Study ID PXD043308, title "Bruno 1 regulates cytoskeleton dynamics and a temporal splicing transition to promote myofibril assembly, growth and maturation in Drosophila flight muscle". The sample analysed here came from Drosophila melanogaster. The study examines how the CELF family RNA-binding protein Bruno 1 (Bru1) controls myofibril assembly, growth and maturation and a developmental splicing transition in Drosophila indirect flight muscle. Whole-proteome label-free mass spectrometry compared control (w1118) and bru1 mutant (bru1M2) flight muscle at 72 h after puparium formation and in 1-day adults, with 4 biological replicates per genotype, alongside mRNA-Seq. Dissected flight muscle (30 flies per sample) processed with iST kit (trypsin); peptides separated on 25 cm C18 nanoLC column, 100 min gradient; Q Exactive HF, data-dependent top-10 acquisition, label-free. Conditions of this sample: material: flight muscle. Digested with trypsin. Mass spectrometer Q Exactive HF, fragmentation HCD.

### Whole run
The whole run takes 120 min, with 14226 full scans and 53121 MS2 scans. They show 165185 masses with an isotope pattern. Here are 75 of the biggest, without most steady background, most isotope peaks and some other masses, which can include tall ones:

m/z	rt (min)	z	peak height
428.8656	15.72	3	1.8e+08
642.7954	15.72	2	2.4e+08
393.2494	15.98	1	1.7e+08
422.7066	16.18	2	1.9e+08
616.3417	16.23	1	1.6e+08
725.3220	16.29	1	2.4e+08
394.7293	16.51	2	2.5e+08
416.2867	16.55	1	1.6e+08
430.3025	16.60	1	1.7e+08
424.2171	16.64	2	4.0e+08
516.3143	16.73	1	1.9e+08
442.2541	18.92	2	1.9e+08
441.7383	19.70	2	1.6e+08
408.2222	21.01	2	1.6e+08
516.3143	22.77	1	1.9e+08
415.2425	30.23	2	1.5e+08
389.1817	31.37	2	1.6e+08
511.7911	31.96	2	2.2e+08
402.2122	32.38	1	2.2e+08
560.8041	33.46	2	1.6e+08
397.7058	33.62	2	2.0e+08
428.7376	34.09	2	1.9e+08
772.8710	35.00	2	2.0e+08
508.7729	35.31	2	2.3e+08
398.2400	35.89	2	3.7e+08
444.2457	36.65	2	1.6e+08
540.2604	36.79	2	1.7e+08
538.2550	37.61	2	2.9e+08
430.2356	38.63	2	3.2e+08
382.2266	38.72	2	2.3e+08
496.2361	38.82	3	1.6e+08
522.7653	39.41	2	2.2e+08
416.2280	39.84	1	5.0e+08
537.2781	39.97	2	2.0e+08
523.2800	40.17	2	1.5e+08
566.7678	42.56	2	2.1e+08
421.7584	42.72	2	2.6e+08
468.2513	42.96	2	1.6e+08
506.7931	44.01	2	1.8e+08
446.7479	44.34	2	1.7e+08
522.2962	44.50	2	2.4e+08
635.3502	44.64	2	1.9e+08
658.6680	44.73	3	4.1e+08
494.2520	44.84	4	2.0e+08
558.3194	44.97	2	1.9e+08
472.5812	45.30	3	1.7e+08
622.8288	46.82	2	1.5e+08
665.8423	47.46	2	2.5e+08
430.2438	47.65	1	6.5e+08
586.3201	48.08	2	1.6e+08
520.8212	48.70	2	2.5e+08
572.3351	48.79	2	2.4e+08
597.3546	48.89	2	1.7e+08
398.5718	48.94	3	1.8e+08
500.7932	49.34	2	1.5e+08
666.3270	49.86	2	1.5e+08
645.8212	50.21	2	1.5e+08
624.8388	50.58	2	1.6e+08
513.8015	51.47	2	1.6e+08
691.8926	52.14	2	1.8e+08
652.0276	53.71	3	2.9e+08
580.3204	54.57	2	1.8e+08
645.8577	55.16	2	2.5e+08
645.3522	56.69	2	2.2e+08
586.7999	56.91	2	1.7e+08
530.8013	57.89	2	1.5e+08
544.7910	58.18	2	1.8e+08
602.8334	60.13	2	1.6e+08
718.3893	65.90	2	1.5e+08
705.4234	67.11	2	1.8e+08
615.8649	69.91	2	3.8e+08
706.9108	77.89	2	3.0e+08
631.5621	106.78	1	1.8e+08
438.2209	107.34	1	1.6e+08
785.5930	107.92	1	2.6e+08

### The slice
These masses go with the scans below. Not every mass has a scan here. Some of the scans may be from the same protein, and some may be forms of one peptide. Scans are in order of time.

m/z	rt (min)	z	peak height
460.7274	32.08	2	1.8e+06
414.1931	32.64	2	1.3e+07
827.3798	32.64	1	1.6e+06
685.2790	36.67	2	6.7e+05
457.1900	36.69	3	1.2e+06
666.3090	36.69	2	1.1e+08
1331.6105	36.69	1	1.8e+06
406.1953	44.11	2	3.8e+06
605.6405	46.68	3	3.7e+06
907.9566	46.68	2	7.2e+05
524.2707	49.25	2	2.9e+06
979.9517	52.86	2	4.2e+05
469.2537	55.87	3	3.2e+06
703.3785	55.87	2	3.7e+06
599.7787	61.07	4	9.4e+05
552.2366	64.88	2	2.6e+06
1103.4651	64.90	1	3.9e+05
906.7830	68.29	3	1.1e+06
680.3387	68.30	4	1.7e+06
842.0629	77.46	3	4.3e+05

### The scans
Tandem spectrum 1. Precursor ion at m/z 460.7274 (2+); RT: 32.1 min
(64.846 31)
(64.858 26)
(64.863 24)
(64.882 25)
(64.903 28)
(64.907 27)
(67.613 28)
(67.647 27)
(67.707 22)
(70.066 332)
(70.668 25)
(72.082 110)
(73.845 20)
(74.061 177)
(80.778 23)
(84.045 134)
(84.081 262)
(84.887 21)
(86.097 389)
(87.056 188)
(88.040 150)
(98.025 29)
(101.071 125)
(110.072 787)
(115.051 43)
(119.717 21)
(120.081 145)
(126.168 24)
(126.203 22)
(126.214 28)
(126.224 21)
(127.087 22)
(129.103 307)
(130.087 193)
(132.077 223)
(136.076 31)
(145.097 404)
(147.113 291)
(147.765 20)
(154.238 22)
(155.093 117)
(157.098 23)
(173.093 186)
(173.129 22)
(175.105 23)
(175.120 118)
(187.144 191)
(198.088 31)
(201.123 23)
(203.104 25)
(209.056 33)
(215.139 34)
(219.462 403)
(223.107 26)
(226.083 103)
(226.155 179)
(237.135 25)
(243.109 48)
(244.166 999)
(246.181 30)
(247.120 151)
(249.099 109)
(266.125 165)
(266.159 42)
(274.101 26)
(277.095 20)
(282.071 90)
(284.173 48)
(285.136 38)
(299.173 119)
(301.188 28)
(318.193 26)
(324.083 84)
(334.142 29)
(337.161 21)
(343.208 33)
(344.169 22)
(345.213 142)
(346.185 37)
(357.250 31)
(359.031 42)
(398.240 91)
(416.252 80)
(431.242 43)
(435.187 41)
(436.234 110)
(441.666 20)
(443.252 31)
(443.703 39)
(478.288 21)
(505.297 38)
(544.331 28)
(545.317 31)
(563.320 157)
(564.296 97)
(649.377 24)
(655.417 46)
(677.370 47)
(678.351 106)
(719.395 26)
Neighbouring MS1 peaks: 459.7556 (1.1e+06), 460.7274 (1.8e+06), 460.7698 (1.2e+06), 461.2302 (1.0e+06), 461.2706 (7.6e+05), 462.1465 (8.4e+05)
Match: NQDFATPK [0.99]
Ion assignments: {"70.066": "immonium P", "74.061": "immonium T", "84.045": "immonium Q-NH3", "84.081": "immonium K-NH3", "87.056": "a1", "88.040": "immonium D", "101.071": "immonium Q", "120.081": "immonium F", "129.103": "y1-H2O", "130.087": "y1-NH3", "147.113": "y1", "226.083": "b2-NH3", "226.155": "y2-H2O", "243.109": "b2", "244.166": "y2", "334.142": "internal DFA", "345.213": "y3", "398.240": "y4-H2O", "416.252": "y4", "435.187": "internal DFAT", "563.320": "y5", "678.351": "y6"}

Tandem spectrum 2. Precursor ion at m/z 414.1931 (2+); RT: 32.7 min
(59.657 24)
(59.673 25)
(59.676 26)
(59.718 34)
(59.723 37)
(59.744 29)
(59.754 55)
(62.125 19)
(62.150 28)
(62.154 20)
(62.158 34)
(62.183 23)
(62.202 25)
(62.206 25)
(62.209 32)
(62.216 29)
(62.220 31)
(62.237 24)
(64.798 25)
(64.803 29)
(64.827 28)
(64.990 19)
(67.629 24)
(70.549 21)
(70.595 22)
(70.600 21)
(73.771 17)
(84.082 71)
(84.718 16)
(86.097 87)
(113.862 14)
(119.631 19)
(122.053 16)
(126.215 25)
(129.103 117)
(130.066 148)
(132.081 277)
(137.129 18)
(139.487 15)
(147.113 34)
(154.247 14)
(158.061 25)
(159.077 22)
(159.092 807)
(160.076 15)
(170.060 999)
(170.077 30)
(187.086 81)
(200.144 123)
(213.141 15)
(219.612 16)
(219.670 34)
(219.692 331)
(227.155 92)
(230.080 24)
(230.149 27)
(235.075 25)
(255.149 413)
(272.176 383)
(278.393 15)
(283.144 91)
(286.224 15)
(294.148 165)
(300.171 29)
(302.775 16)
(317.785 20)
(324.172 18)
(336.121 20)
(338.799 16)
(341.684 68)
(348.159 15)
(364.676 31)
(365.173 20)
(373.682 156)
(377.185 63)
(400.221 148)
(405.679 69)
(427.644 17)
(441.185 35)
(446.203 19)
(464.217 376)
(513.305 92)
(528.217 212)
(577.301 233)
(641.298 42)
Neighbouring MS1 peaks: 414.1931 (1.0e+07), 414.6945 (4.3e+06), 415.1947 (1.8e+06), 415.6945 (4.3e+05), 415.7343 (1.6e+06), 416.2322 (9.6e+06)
Match: KTM[+15.9949]SGC[+57.0215]K [0.85]
Ion assignments: {"84.082": "immonium K-NH3", "129.103": "y1-H2O", "147.113": "y1", "230.149": "b2", "377.185": "b3", "400.221": "b4-CH4SO", "405.679": "prec-NH3++", "446.203": "b4-H2O", "464.217": "b4"}

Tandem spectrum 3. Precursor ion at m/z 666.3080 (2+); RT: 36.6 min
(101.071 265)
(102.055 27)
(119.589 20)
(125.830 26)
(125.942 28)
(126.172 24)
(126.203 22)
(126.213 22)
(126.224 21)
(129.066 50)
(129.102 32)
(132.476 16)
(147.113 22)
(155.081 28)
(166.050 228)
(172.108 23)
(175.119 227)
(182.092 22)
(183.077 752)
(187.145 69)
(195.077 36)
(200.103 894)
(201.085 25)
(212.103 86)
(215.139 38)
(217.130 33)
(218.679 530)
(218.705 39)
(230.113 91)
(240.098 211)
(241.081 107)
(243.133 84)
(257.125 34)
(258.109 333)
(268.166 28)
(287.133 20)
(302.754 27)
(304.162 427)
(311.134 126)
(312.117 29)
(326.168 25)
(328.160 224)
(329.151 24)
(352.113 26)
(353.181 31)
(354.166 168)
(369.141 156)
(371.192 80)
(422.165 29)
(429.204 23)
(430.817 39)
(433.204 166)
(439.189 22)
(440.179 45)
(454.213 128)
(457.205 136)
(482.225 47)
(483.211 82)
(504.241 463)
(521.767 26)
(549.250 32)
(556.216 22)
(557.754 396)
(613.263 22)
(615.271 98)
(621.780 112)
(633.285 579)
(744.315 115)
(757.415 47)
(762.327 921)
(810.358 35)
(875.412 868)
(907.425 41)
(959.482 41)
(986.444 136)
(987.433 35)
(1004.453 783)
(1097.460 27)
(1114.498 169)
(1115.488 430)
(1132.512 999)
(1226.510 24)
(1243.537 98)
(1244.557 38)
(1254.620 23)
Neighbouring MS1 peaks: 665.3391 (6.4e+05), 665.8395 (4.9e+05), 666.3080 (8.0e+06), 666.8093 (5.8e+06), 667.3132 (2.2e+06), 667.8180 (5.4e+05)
Match: AQQELEEAEER [0.99]
Ion assignments: {"101.071": "immonium Q", "102.055": "immonium E", "172.108": "a2", "175.119": "y1", "182.092": "b2-H2O", "183.077": "b2-NH3", "200.103": "b2", "201.085": "internal EA", "215.139": "internal EL-CO", "230.113": "internal QE-CO", "240.098": "internal QE-H2O", "243.133": "internal EL", "257.125": "internal QQ", "258.109": "internal QE", "287.133": "y2-NH3", "304.162": "y2", "311.134": "b3-NH3", "328.160": "b3", "353.181": "internal QEL-H2O", "371.192": "internal QEL", "429.204": "y7-H2O++", "433.204": "y3", "439.189": "b4-H2O", "440.179": "b4-NH3", "457.205": "b4", "504.241": "y4", "557.754": "y9-H2O++", "615.271": "y5-H2O", "621.780": "y10-H2O++", "633.285": "y5", "744.315": "y6-H2O", "762.327": "y6", "810.358": "b7-H2O", "875.412": "y7", "986.444": "y8-H2O", "987.433": "y8-NH3", "1004.453": "y8", "1114.498": "y9-H2O", "1115.488": "y9-NH3", "1132.512": "y9", "1243.537": "y10-NH3"}

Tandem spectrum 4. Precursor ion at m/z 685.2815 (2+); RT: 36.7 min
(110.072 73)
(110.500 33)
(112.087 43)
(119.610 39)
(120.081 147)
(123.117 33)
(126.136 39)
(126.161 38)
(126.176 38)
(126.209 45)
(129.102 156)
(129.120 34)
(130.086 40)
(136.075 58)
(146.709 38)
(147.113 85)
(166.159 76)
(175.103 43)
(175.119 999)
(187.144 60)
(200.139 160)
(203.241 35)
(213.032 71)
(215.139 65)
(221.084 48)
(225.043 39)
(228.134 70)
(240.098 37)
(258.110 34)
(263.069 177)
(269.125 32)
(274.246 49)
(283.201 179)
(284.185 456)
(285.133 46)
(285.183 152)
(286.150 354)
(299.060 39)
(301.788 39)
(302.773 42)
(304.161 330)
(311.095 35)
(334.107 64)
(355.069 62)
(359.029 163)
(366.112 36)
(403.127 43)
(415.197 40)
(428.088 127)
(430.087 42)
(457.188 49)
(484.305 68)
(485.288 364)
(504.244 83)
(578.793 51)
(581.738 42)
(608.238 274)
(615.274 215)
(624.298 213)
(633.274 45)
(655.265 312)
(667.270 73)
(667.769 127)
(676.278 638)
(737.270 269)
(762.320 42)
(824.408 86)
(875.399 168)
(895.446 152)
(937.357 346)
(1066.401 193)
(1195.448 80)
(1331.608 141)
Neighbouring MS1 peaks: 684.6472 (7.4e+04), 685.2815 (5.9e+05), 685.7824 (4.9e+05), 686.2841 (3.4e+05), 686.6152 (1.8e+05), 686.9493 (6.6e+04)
Against scan 3, this peptide measures about 37.95 Da heavier. Shared peaks include that scan's y1, y2, y4, y5, y6 and y7.
Match: AQQELEEAEER with a calcium ion in place of two protons (+37.947 Da) (unlocalised) [0.90]
Ion assignments: {"112.087": "immonium R-NH3", "175.119": "y1", "286.150": "y2-H2O", "304.161": "y2", "415.197": "y3-H2O", "504.244": "y4", "608.238": "b5", "615.274": "y5-H2O", "633.274": "y5", "676.278": "prec-H2O++", "737.270": "b6", "762.320": "y6", "875.399": "y7", "937.357": "b8", "1066.401": "b9", "1195.448": "b10"}

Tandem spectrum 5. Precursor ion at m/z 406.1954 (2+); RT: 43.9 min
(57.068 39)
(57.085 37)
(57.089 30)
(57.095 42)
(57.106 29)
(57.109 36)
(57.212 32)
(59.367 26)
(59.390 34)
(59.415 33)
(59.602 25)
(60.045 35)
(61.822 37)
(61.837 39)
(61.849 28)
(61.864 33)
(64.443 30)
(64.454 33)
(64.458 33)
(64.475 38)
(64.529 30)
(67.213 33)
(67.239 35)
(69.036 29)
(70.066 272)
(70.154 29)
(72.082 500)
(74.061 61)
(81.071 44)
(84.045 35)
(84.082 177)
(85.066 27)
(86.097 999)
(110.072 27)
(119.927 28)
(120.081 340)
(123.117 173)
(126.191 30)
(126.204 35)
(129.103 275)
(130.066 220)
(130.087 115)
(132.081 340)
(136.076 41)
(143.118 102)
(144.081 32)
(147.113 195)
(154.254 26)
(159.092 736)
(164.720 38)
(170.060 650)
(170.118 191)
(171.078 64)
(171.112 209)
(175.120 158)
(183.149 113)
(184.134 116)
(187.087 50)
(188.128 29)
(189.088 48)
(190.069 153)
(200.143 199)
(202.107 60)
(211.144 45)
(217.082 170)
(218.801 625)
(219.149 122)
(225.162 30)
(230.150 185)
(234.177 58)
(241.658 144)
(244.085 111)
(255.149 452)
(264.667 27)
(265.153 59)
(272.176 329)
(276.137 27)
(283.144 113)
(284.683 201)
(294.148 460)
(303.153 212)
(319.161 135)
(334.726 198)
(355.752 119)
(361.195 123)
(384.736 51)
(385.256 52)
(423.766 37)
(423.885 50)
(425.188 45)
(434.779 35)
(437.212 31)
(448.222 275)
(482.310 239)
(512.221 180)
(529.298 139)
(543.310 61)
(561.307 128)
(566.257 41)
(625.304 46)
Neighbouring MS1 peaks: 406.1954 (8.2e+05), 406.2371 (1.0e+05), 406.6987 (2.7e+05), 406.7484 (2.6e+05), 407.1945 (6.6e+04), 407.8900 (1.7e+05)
Relative to scan 2, the neutral mass is about 16.00 Da lighter. The peaks in common include scan 2's b2 and y1. Shifted by that mass: that scan's b3 to 361.195, b4 to 448.222.
Match: KTMSGC[+57.0215]K [0.80]
Ion assignments: {"60.045": "immonium S", "74.061": "immonium T", "84.082": "immonium K-NH3", "129.103": "y1-H2O", "130.087": "y1-NH3", "147.113": "y1", "230.150": "b2", "361.195": "b3", "448.222": "b4"}

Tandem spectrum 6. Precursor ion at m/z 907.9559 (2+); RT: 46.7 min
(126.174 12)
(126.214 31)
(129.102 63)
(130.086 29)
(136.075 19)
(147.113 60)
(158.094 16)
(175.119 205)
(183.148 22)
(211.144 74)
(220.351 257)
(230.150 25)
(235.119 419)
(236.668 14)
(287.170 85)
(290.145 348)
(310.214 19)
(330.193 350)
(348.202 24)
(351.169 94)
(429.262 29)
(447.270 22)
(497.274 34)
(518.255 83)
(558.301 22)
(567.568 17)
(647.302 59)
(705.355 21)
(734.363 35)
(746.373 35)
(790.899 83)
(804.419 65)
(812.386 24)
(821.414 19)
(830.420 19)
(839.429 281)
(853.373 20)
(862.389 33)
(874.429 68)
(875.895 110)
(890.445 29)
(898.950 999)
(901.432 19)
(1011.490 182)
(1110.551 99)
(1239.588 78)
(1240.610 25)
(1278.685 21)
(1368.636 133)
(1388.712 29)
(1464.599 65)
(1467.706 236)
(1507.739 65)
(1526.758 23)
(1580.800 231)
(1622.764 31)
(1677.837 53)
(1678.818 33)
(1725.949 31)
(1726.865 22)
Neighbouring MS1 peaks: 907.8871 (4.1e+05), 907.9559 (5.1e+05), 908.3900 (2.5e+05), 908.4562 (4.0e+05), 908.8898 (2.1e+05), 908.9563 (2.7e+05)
Match: HPLVEEVHQVEIDDR [0.99]
Ion assignments: {"158.094": "y1-NH3", "175.119": "y1", "183.148": "internal PL-CO", "211.144": "internal PL", "235.119": "b2", "290.145": "y2", "310.214": "internal PLV", "330.193": "b3-H2O", "348.202": "b3", "429.262": "b4-H2O", "447.270": "b4", "518.255": "y4", "558.301": "b5-H2O", "647.302": "y5", "705.355": "b6", "734.363": "y12++", "746.373": "y6", "790.899": "y13++", "804.419": "b7", "812.386": "b14-NH3++", "830.420": "y14-H2O++", "839.429": "y14++", "874.429": "y7", "898.950": "prec-H2O++", "1011.490": "y8", "1110.551": "y9", "1239.588": "y10", "1368.636": "y11", "1467.706": "y12", "1507.739": "b13-H2O", "1580.800": "y13", "1622.764": "b14-H2O", "1677.837": "y14"}

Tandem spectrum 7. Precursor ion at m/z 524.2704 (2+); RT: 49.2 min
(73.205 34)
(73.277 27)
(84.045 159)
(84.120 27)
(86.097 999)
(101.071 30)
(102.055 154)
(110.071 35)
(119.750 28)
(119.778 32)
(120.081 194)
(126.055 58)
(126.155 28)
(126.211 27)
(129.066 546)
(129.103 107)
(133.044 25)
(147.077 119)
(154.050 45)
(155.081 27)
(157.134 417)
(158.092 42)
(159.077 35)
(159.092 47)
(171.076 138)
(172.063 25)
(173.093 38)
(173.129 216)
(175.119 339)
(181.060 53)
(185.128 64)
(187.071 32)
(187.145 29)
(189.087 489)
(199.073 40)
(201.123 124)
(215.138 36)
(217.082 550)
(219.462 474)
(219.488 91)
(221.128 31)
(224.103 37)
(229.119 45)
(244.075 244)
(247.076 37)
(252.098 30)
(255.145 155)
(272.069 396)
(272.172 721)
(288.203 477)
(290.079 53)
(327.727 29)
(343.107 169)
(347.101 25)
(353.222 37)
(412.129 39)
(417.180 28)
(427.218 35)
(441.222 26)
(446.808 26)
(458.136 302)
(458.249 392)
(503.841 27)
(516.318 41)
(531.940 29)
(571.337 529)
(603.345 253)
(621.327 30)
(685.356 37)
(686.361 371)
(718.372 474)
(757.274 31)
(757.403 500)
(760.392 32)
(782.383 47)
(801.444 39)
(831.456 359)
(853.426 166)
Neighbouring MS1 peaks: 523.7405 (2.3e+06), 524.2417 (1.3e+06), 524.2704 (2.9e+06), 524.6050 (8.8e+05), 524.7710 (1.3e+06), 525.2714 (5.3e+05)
Match: SEIDSIDLR [0.99]
Ion assignments: {"84.045": "immonium E-H2O", "86.097": "immonium L/I", "102.055": "immonium E", "158.092": "y1-NH3", "175.119": "y1", "189.087": "a2", "199.073": "b2-H2O", "217.082": "b2", "288.203": "y2", "516.318": "y4", "603.345": "y5", "718.372": "y6", "831.456": "y7"}

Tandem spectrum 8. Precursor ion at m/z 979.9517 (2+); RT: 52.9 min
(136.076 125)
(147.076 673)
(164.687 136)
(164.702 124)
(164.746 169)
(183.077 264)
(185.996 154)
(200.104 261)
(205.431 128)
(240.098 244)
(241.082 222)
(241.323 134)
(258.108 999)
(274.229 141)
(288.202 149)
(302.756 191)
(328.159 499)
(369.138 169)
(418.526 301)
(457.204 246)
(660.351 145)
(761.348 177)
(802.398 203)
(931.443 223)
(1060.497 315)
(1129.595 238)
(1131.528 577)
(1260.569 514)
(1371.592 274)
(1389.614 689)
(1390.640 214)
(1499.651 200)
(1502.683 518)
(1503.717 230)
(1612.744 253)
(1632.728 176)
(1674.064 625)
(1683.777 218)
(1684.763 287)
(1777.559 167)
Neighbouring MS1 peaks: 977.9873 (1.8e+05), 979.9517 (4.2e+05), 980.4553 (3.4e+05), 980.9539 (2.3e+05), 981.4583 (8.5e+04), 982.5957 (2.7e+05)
Relative to scan 3, this peptide measures about 627.29 Da heavier. The peaks in common include scan 3's b2, b3 and b4. Shifted by that mass: scan 3's y1 to 802.398 (y7 here), y2 to 931.443 (y8 here), y3 to 1060.497 (y9 here), y4 to 1131.528 (y10 here), y5 to 1260.569 (y11 here).
Match: AQQELEEAEERADLAEQ [0.99]
Ion assignments: {"147.076": "y1", "183.077": "b2-NH3", "200.104": "b2", "258.108": "y2-H2O", "328.159": "b3", "457.204": "b4", "802.398": "y7", "931.443": "y8", "1060.497": "y9", "1131.528": "y10", "1260.569": "y11", "1371.592": "y12-H2O", "1389.614": "y12", "1499.651": "b13", "1502.683": "y13", "1612.744": "b14", "1683.777": "b15"}

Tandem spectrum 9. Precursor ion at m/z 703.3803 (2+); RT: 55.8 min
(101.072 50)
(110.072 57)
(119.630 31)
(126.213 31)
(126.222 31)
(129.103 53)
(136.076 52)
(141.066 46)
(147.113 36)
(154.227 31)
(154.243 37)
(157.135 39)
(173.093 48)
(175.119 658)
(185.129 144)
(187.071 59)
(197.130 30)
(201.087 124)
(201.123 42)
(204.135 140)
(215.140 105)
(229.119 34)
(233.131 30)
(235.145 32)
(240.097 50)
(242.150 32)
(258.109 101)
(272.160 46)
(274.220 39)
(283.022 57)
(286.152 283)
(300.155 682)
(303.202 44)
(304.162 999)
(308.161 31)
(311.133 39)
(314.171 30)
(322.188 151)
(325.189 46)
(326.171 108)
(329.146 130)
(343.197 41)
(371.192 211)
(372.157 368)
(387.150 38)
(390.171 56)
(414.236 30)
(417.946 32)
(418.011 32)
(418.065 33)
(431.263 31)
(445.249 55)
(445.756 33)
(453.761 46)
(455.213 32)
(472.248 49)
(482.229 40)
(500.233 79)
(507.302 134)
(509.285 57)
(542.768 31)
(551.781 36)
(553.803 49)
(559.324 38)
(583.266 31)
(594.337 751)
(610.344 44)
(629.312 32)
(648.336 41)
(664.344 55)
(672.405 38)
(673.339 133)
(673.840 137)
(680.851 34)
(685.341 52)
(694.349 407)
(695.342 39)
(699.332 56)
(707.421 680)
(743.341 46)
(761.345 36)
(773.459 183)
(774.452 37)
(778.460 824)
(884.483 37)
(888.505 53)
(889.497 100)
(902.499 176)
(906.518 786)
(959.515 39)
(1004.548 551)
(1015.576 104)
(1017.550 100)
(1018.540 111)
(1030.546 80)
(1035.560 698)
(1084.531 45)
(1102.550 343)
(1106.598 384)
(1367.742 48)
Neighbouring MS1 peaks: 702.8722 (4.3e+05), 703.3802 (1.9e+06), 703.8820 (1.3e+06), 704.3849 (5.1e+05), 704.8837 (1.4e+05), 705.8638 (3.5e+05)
Match: ADLAEQAISK[+57.0215]FR [0.90]
Ion assignments: {"101.072": "immonium Q", "157.135": "internal LA-CO", "173.093": "internal AE-CO", "175.119": "y1", "185.129": "internal LA", "187.071": "b2", "201.087": "internal AE", "201.123": "internal IS", "229.119": "internal DL", "240.097": "internal EQ-H2O", "258.109": "internal EQ", "272.160": "a3", "300.155": "b3", "311.133": "internal AEQ-H2O", "314.171": "internal LAE", "322.188": "y2", "329.146": "internal AEQ", "343.197": "a4", "371.192": "b4", "445.249": "y7-NH3++", "453.761": "y7++", "482.229": "b5-H2O", "500.233": "b5", "507.302": "y3", "553.803": "y9++", "594.337": "y4", "610.344": "y10++", "699.332": "b7", "707.421": "y5", "778.460": "y6", "888.505": "y7-H2O", "889.497": "y7-NH3", "906.518": "y7", "1017.550": "y8-H2O", "1018.540": "y8-NH3", "1035.560": "y8", "1106.598": "y9"}

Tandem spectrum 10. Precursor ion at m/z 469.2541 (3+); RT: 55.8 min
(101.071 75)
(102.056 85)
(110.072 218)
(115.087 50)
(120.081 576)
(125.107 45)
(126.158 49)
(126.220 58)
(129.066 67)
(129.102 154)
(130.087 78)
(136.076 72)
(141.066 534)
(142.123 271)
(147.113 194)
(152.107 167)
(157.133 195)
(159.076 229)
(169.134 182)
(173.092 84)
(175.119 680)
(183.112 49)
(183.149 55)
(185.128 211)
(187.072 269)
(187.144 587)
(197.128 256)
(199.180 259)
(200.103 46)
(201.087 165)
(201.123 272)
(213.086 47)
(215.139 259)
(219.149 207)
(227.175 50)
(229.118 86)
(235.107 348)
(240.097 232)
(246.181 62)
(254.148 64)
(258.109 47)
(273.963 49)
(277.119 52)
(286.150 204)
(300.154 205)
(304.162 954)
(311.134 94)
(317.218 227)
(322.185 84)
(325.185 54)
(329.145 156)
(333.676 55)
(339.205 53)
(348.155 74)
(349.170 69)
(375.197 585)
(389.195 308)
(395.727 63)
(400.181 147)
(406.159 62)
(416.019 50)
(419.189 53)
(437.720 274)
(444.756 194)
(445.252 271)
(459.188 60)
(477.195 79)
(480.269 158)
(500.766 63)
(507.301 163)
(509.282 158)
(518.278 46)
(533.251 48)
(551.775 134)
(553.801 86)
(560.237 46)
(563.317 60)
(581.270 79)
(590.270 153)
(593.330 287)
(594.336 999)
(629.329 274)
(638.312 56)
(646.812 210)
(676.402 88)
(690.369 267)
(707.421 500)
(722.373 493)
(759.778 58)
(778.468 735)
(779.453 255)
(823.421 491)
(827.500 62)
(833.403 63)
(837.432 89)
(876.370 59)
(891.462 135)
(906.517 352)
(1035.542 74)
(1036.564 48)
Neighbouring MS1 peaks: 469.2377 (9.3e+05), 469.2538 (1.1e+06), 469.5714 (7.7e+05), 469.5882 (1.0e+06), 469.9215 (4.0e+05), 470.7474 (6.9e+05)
Same neutral mass as scan 9, in a different charge state and at about the same time. Shared peaks include scan 9's y2, y3, y4, y5, y6, y7, y8 and y9++.
Match: ADLAEQAISK[+57.0215]FR [0.90]
Ion assignments: {"101.071": "immonium Q", "102.056": "immonium E", "120.081": "immonium F", "159.076": "a2", "175.119": "y1", "187.072": "b2", "300.154": "b3", "311.134": "internal AEQ-H2O", "322.185": "y2", "329.145": "internal AEQ", "400.181": "internal AEQA", "444.756": "y7-H2O++", "445.252": "y7-NH3++", "507.301": "y3", "509.282": "y8-H2O++", "518.278": "y8++", "553.801": "y9++", "594.336": "y4", "707.421": "y5", "778.468": "y6", "906.517": "y7", "1035.542": "y8"}

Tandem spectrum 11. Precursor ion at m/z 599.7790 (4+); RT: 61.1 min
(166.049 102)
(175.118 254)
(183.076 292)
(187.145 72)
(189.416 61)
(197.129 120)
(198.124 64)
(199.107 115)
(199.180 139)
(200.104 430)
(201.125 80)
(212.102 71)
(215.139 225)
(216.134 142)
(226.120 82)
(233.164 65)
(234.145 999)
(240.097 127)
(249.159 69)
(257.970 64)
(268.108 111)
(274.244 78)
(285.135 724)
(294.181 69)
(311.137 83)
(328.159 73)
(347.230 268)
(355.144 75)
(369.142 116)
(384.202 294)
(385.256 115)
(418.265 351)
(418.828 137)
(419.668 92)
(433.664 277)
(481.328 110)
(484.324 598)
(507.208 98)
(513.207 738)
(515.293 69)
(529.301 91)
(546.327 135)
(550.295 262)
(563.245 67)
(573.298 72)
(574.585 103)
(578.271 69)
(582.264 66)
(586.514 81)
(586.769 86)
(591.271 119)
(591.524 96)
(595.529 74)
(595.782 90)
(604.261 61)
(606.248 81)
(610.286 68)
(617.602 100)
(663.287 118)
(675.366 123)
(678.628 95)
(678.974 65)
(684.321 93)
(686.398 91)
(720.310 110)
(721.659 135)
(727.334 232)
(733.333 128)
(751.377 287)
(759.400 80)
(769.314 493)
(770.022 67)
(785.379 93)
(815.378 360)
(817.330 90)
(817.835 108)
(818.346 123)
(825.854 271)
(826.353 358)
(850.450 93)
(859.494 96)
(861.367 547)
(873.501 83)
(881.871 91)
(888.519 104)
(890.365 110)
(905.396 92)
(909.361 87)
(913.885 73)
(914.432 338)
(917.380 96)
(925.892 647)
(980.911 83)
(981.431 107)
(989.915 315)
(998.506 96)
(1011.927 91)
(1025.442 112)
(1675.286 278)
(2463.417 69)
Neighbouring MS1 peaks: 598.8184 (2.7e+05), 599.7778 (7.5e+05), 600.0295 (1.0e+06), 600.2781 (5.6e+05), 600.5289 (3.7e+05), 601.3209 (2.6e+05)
Match: AQQELEEAEERADLAEQAISK plus a calcium ion in place of two protons (+37.947 Da), site not determined [0.40]
Ion assignments: {"183.076": "b2-NH3", "200.104": "b2", "201.125": "y4-NH3++", "216.134": "y2-H2O", "234.145": "y2", "311.137": "b3-NH3", "328.159": "b3", "347.230": "y3", "418.265": "y4", "529.301": "y5-NH3", "546.327": "y5", "595.529": "prec-NH3++++", "595.782": "prec-NH3++++ M+1", "675.366": "y6", "769.314": "b13++", "817.330": "b14-NH3++", "817.835": "b14-NH3++ M+1", "825.854": "b14++", "826.353": "b14++ M+1", "859.494": "y8", "861.367": "b15++", "917.380": "b16-NH3++", "925.892": "b16++", "980.911": "b17-H2O++", "989.915": "b17++", "1025.442": "b18++"}

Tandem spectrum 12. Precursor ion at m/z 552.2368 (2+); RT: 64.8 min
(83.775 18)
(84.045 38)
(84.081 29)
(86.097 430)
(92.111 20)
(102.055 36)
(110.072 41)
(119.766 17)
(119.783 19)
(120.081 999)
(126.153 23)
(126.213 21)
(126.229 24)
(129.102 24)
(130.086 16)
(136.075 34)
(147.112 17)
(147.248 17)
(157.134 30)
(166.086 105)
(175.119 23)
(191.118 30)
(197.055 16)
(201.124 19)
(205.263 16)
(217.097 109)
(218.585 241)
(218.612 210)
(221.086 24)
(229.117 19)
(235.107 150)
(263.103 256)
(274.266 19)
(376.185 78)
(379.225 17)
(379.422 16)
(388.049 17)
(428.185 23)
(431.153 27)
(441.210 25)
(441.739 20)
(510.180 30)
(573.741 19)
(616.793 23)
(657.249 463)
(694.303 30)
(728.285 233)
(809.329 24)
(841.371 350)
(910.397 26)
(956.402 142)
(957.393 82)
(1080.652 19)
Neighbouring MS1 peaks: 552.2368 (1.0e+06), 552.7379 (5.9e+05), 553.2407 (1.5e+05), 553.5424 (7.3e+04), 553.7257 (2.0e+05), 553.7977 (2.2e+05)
Match: FDLAPENEF with a sodium ion in place of a proton (+21.982 Da) (unlocalised) [0.90]
Ion assignments: {"84.045": "immonium E-H2O", "86.097": "immonium L/I", "102.055": "immonium E", "120.081": "immonium F", "166.086": "y1", "201.124": "internal DL-CO", "229.117": "internal DL", "235.107": "a2", "263.103": "b2", "376.185": "b3", "431.153": "y3", "657.249": "y5", "728.285": "y6", "841.371": "y7", "956.402": "y8"}

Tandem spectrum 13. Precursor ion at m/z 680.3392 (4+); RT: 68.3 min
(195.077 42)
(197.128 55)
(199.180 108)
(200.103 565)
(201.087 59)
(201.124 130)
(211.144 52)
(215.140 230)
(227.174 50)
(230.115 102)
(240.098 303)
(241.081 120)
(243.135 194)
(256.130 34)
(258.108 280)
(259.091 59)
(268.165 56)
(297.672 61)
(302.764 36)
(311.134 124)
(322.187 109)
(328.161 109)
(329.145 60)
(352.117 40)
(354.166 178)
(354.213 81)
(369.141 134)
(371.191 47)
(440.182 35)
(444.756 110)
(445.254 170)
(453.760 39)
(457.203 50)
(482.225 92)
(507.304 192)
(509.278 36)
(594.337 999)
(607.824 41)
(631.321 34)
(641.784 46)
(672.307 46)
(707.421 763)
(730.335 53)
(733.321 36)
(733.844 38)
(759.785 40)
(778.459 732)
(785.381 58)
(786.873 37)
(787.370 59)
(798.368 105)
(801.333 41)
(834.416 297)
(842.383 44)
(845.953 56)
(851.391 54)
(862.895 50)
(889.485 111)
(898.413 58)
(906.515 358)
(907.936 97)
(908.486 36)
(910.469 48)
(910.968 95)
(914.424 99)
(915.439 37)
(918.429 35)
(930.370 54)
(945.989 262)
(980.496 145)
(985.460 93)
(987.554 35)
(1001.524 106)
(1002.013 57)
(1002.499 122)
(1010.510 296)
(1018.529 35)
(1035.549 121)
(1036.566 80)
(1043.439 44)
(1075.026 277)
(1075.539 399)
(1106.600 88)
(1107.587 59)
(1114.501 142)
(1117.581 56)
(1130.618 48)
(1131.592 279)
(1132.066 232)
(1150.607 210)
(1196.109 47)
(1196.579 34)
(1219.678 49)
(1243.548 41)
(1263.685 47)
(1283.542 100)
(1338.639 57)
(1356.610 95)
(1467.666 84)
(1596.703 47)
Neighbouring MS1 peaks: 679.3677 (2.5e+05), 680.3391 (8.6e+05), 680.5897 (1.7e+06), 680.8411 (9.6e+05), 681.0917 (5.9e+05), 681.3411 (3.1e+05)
Against scan 8, the neutral mass is about 759.44 Da heavier. Recurring here: scan 8's b2, b3 and b4. Moved by the same mass: scan 8's y1 to 906.515 (y7 here).
Match: AQQELEEAEERADLAEQAISK[+57.0215]FR [0.90]
Ion assignments: {"200.103": "b2", "201.087": "internal EA", "201.124": "internal IS", "215.140": "internal EL-CO", "230.115": "internal QE-CO", "240.098": "internal QE-H2O", "241.081": "internal EE-H2O", "243.135": "internal EL", "258.108": "internal QE", "259.091": "internal EE", "297.672": "y4++", "311.134": "b3-NH3", "322.187": "y2", "328.161": "b3", "329.145": "internal AEQ", "354.213": "y5++", "371.191": "internal QEL", "440.182": "b4-NH3", "444.756": "y7-H2O++", "445.254": "y7-NH3++", "453.760": "y7++", "457.203": "b4", "507.304": "y3", "509.278": "y8-H2O++", "594.337": "y4", "707.421": "y5", "778.459": "y6", "798.368": "b14-NH3++", "842.383": "b15++", "845.953": "y14++", "889.485": "y7-NH3", "898.413": "b16-NH3++", "906.515": "y7", "910.469": "y15++", "910.968": "y15++ M+1", "945.989": "y16++", "1010.510": "y17++", "1018.529": "y8-NH3", "1035.549": "y8", "1075.026": "y18++", "1106.600": "y9", "1131.592": "y19++", "1196.109": "y20++", "1219.678": "y10"}

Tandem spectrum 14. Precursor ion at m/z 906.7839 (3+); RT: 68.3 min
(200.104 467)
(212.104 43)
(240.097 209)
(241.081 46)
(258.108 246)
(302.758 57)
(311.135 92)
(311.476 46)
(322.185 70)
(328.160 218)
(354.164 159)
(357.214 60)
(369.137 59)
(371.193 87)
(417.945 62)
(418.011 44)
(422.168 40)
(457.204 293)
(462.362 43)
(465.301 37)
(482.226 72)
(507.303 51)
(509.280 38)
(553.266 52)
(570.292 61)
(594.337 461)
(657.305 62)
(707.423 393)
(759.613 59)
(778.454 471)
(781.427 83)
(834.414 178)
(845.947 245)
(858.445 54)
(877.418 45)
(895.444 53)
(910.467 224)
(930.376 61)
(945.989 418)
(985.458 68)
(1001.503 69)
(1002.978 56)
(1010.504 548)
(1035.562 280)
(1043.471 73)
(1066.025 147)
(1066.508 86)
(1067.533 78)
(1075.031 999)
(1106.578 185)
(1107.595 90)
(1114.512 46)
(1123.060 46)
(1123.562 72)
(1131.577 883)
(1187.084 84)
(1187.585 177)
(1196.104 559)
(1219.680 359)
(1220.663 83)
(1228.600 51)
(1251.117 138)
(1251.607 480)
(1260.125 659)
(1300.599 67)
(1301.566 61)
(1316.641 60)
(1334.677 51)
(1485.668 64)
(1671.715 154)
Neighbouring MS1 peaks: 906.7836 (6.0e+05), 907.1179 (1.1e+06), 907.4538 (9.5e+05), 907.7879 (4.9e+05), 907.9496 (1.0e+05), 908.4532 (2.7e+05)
Same neutral mass as scan 13, in a different charge state and at about the same time. The peaks in common include that scan's y10, y14++, y15++, y16++, y17++, y18++, y19++ and y20++.
Match: AQQELEEAEERADLAEQAISK[+57.0215]FR [0.90]
Ion assignments: {"200.104": "b2", "240.097": "internal QE-H2O", "258.108": "internal QE", "311.135": "b3-NH3", "322.185": "y2", "328.160": "b3", "371.193": "internal QEL", "457.204": "b4", "507.303": "y3", "509.280": "y8-H2O++", "553.266": "b5-NH3", "570.292": "b5", "594.337": "y4", "657.305": "b11++", "707.423": "y5", "778.454": "y6", "781.427": "y13++", "845.947": "y14++", "910.467": "y15++", "945.989": "y16++", "1001.503": "y17-H2O++", "1010.504": "y17++", "1035.562": "y8", "1066.025": "y18-H2O++", "1066.508": "y18-NH3++", "1075.031": "y18++", "1106.578": "y9", "1123.060": "y19-NH3++", "1123.562": "y19-NH3++ M+1", "1131.577": "y19++", "1187.084": "y20-H2O++", "1187.585": "y20-NH3++", "1196.104": "y20++", "1219.680": "y10", "1251.117": "y21-H2O++", "1251.607": "y21-NH3++", "1260.125": "y21++"}

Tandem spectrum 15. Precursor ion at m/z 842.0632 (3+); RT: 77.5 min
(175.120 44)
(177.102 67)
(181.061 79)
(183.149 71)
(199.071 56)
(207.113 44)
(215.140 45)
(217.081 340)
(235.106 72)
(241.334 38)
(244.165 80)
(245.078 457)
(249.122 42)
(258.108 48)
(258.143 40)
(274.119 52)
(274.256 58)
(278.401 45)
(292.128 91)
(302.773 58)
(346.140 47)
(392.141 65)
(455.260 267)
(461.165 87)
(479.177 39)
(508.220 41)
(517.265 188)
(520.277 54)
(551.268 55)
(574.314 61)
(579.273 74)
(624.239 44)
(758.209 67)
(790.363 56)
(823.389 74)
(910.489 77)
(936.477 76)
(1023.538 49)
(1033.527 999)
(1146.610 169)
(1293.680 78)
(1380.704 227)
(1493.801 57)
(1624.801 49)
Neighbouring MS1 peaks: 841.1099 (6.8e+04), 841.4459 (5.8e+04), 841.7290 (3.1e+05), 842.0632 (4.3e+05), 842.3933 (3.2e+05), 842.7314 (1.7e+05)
Match: DEFSYQEMISFLPLC[+57.0215]AHPNPK via the M+1 peak [0.99]
Ion assignments: {"207.113": "internal FS-CO", "217.081": "a2", "235.106": "internal FS", "244.165": "y2", "245.078": "b2", "258.108": "internal QE", "292.128": "internal YQ", "392.141": "b3", "455.260": "y4", "461.165": "b4-H2O", "479.177": "b4", "517.265": "y9++", "579.273": "internal PLC[+57.0215]AH", "624.239": "b5-H2O", "823.389": "y7", "936.477": "y8", "1033.527": "y9", "1146.610": "y10", "1293.680": "y11", "1380.704": "y12", "1493.801": "y13"}

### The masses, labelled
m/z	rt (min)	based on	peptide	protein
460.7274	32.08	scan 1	NQDFATPK	SpdS
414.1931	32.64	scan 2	KTM[+15.9949]SGC[+57.0215]K	SpdS
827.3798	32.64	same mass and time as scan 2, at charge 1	KTM[+15.9949]SGC[+57.0215]K	SpdS
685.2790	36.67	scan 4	AQQELEEAEER + a calcium ion in place of two protons (+37.947 Da) (site open)	Mhc
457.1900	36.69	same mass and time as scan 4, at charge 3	AQQELEEAEER plus a calcium ion in place of two protons (+37.947 Da), site not determined	Mhc
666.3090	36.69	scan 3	AQQELEEAEER	Mhc
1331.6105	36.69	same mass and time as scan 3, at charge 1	AQQELEEAEER	Mhc
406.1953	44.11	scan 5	KTMSGC[+57.0215]K (uncertain)	SpdS, if the peptide is right
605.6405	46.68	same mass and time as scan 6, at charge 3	HPLVEEVHQVEIDDR	SpdS
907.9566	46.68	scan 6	HPLVEEVHQVEIDDR	SpdS
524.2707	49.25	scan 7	SEIDSIDLR	SpdS
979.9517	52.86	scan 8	AQQELEEAEERADLAEQ	Mhc
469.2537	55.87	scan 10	ADLAEQAISK[+57.0215]FR	Mhc
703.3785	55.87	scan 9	ADLAEQAISK[+57.0215]FR	Mhc
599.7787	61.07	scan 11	AQQELEEAEERADLAEQAISK with a calcium ion in place of two protons (+37.947 Da); the site is not settled (only a guess)	Mhc, if the peptide is right
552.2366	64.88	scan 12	FDLAPENEF with a sodium ion in place of a proton (+21.982 Da) (unlocalised)	Mhc
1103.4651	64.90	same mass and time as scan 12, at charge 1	FDLAPENEF and a sodium ion in place of a proton (+21.982 Da), position not fixed by the fragments	Mhc
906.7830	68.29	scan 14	AQQELEEAEERADLAEQAISK[+57.0215]FR	Mhc
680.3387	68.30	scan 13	AQQELEEAEERADLAEQAISK[+57.0215]FR	Mhc
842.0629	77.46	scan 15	DEFSYQEMISFLPLC[+57.0215]AHPNPK via the M+1 peak	SpdS

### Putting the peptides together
- Scans 1, 2, 6, 7 and 15: 5 peptides of RE01362p (SpdS, Q86P04). These scans cover residues 76-96, 115-129, 220-226, 257-264 and 268-276 of its 299 residues. Scan 5 may belong here too.
- Scans 3, 4, 8, 9, 10, 12, 13 and 14: 5 peptides of Myosin heavy chain, muscle (Mhc, P05661). These scans cover residues 1898-1920 and 1954-1962 of its 1962 residues. Scan 11 may belong here too.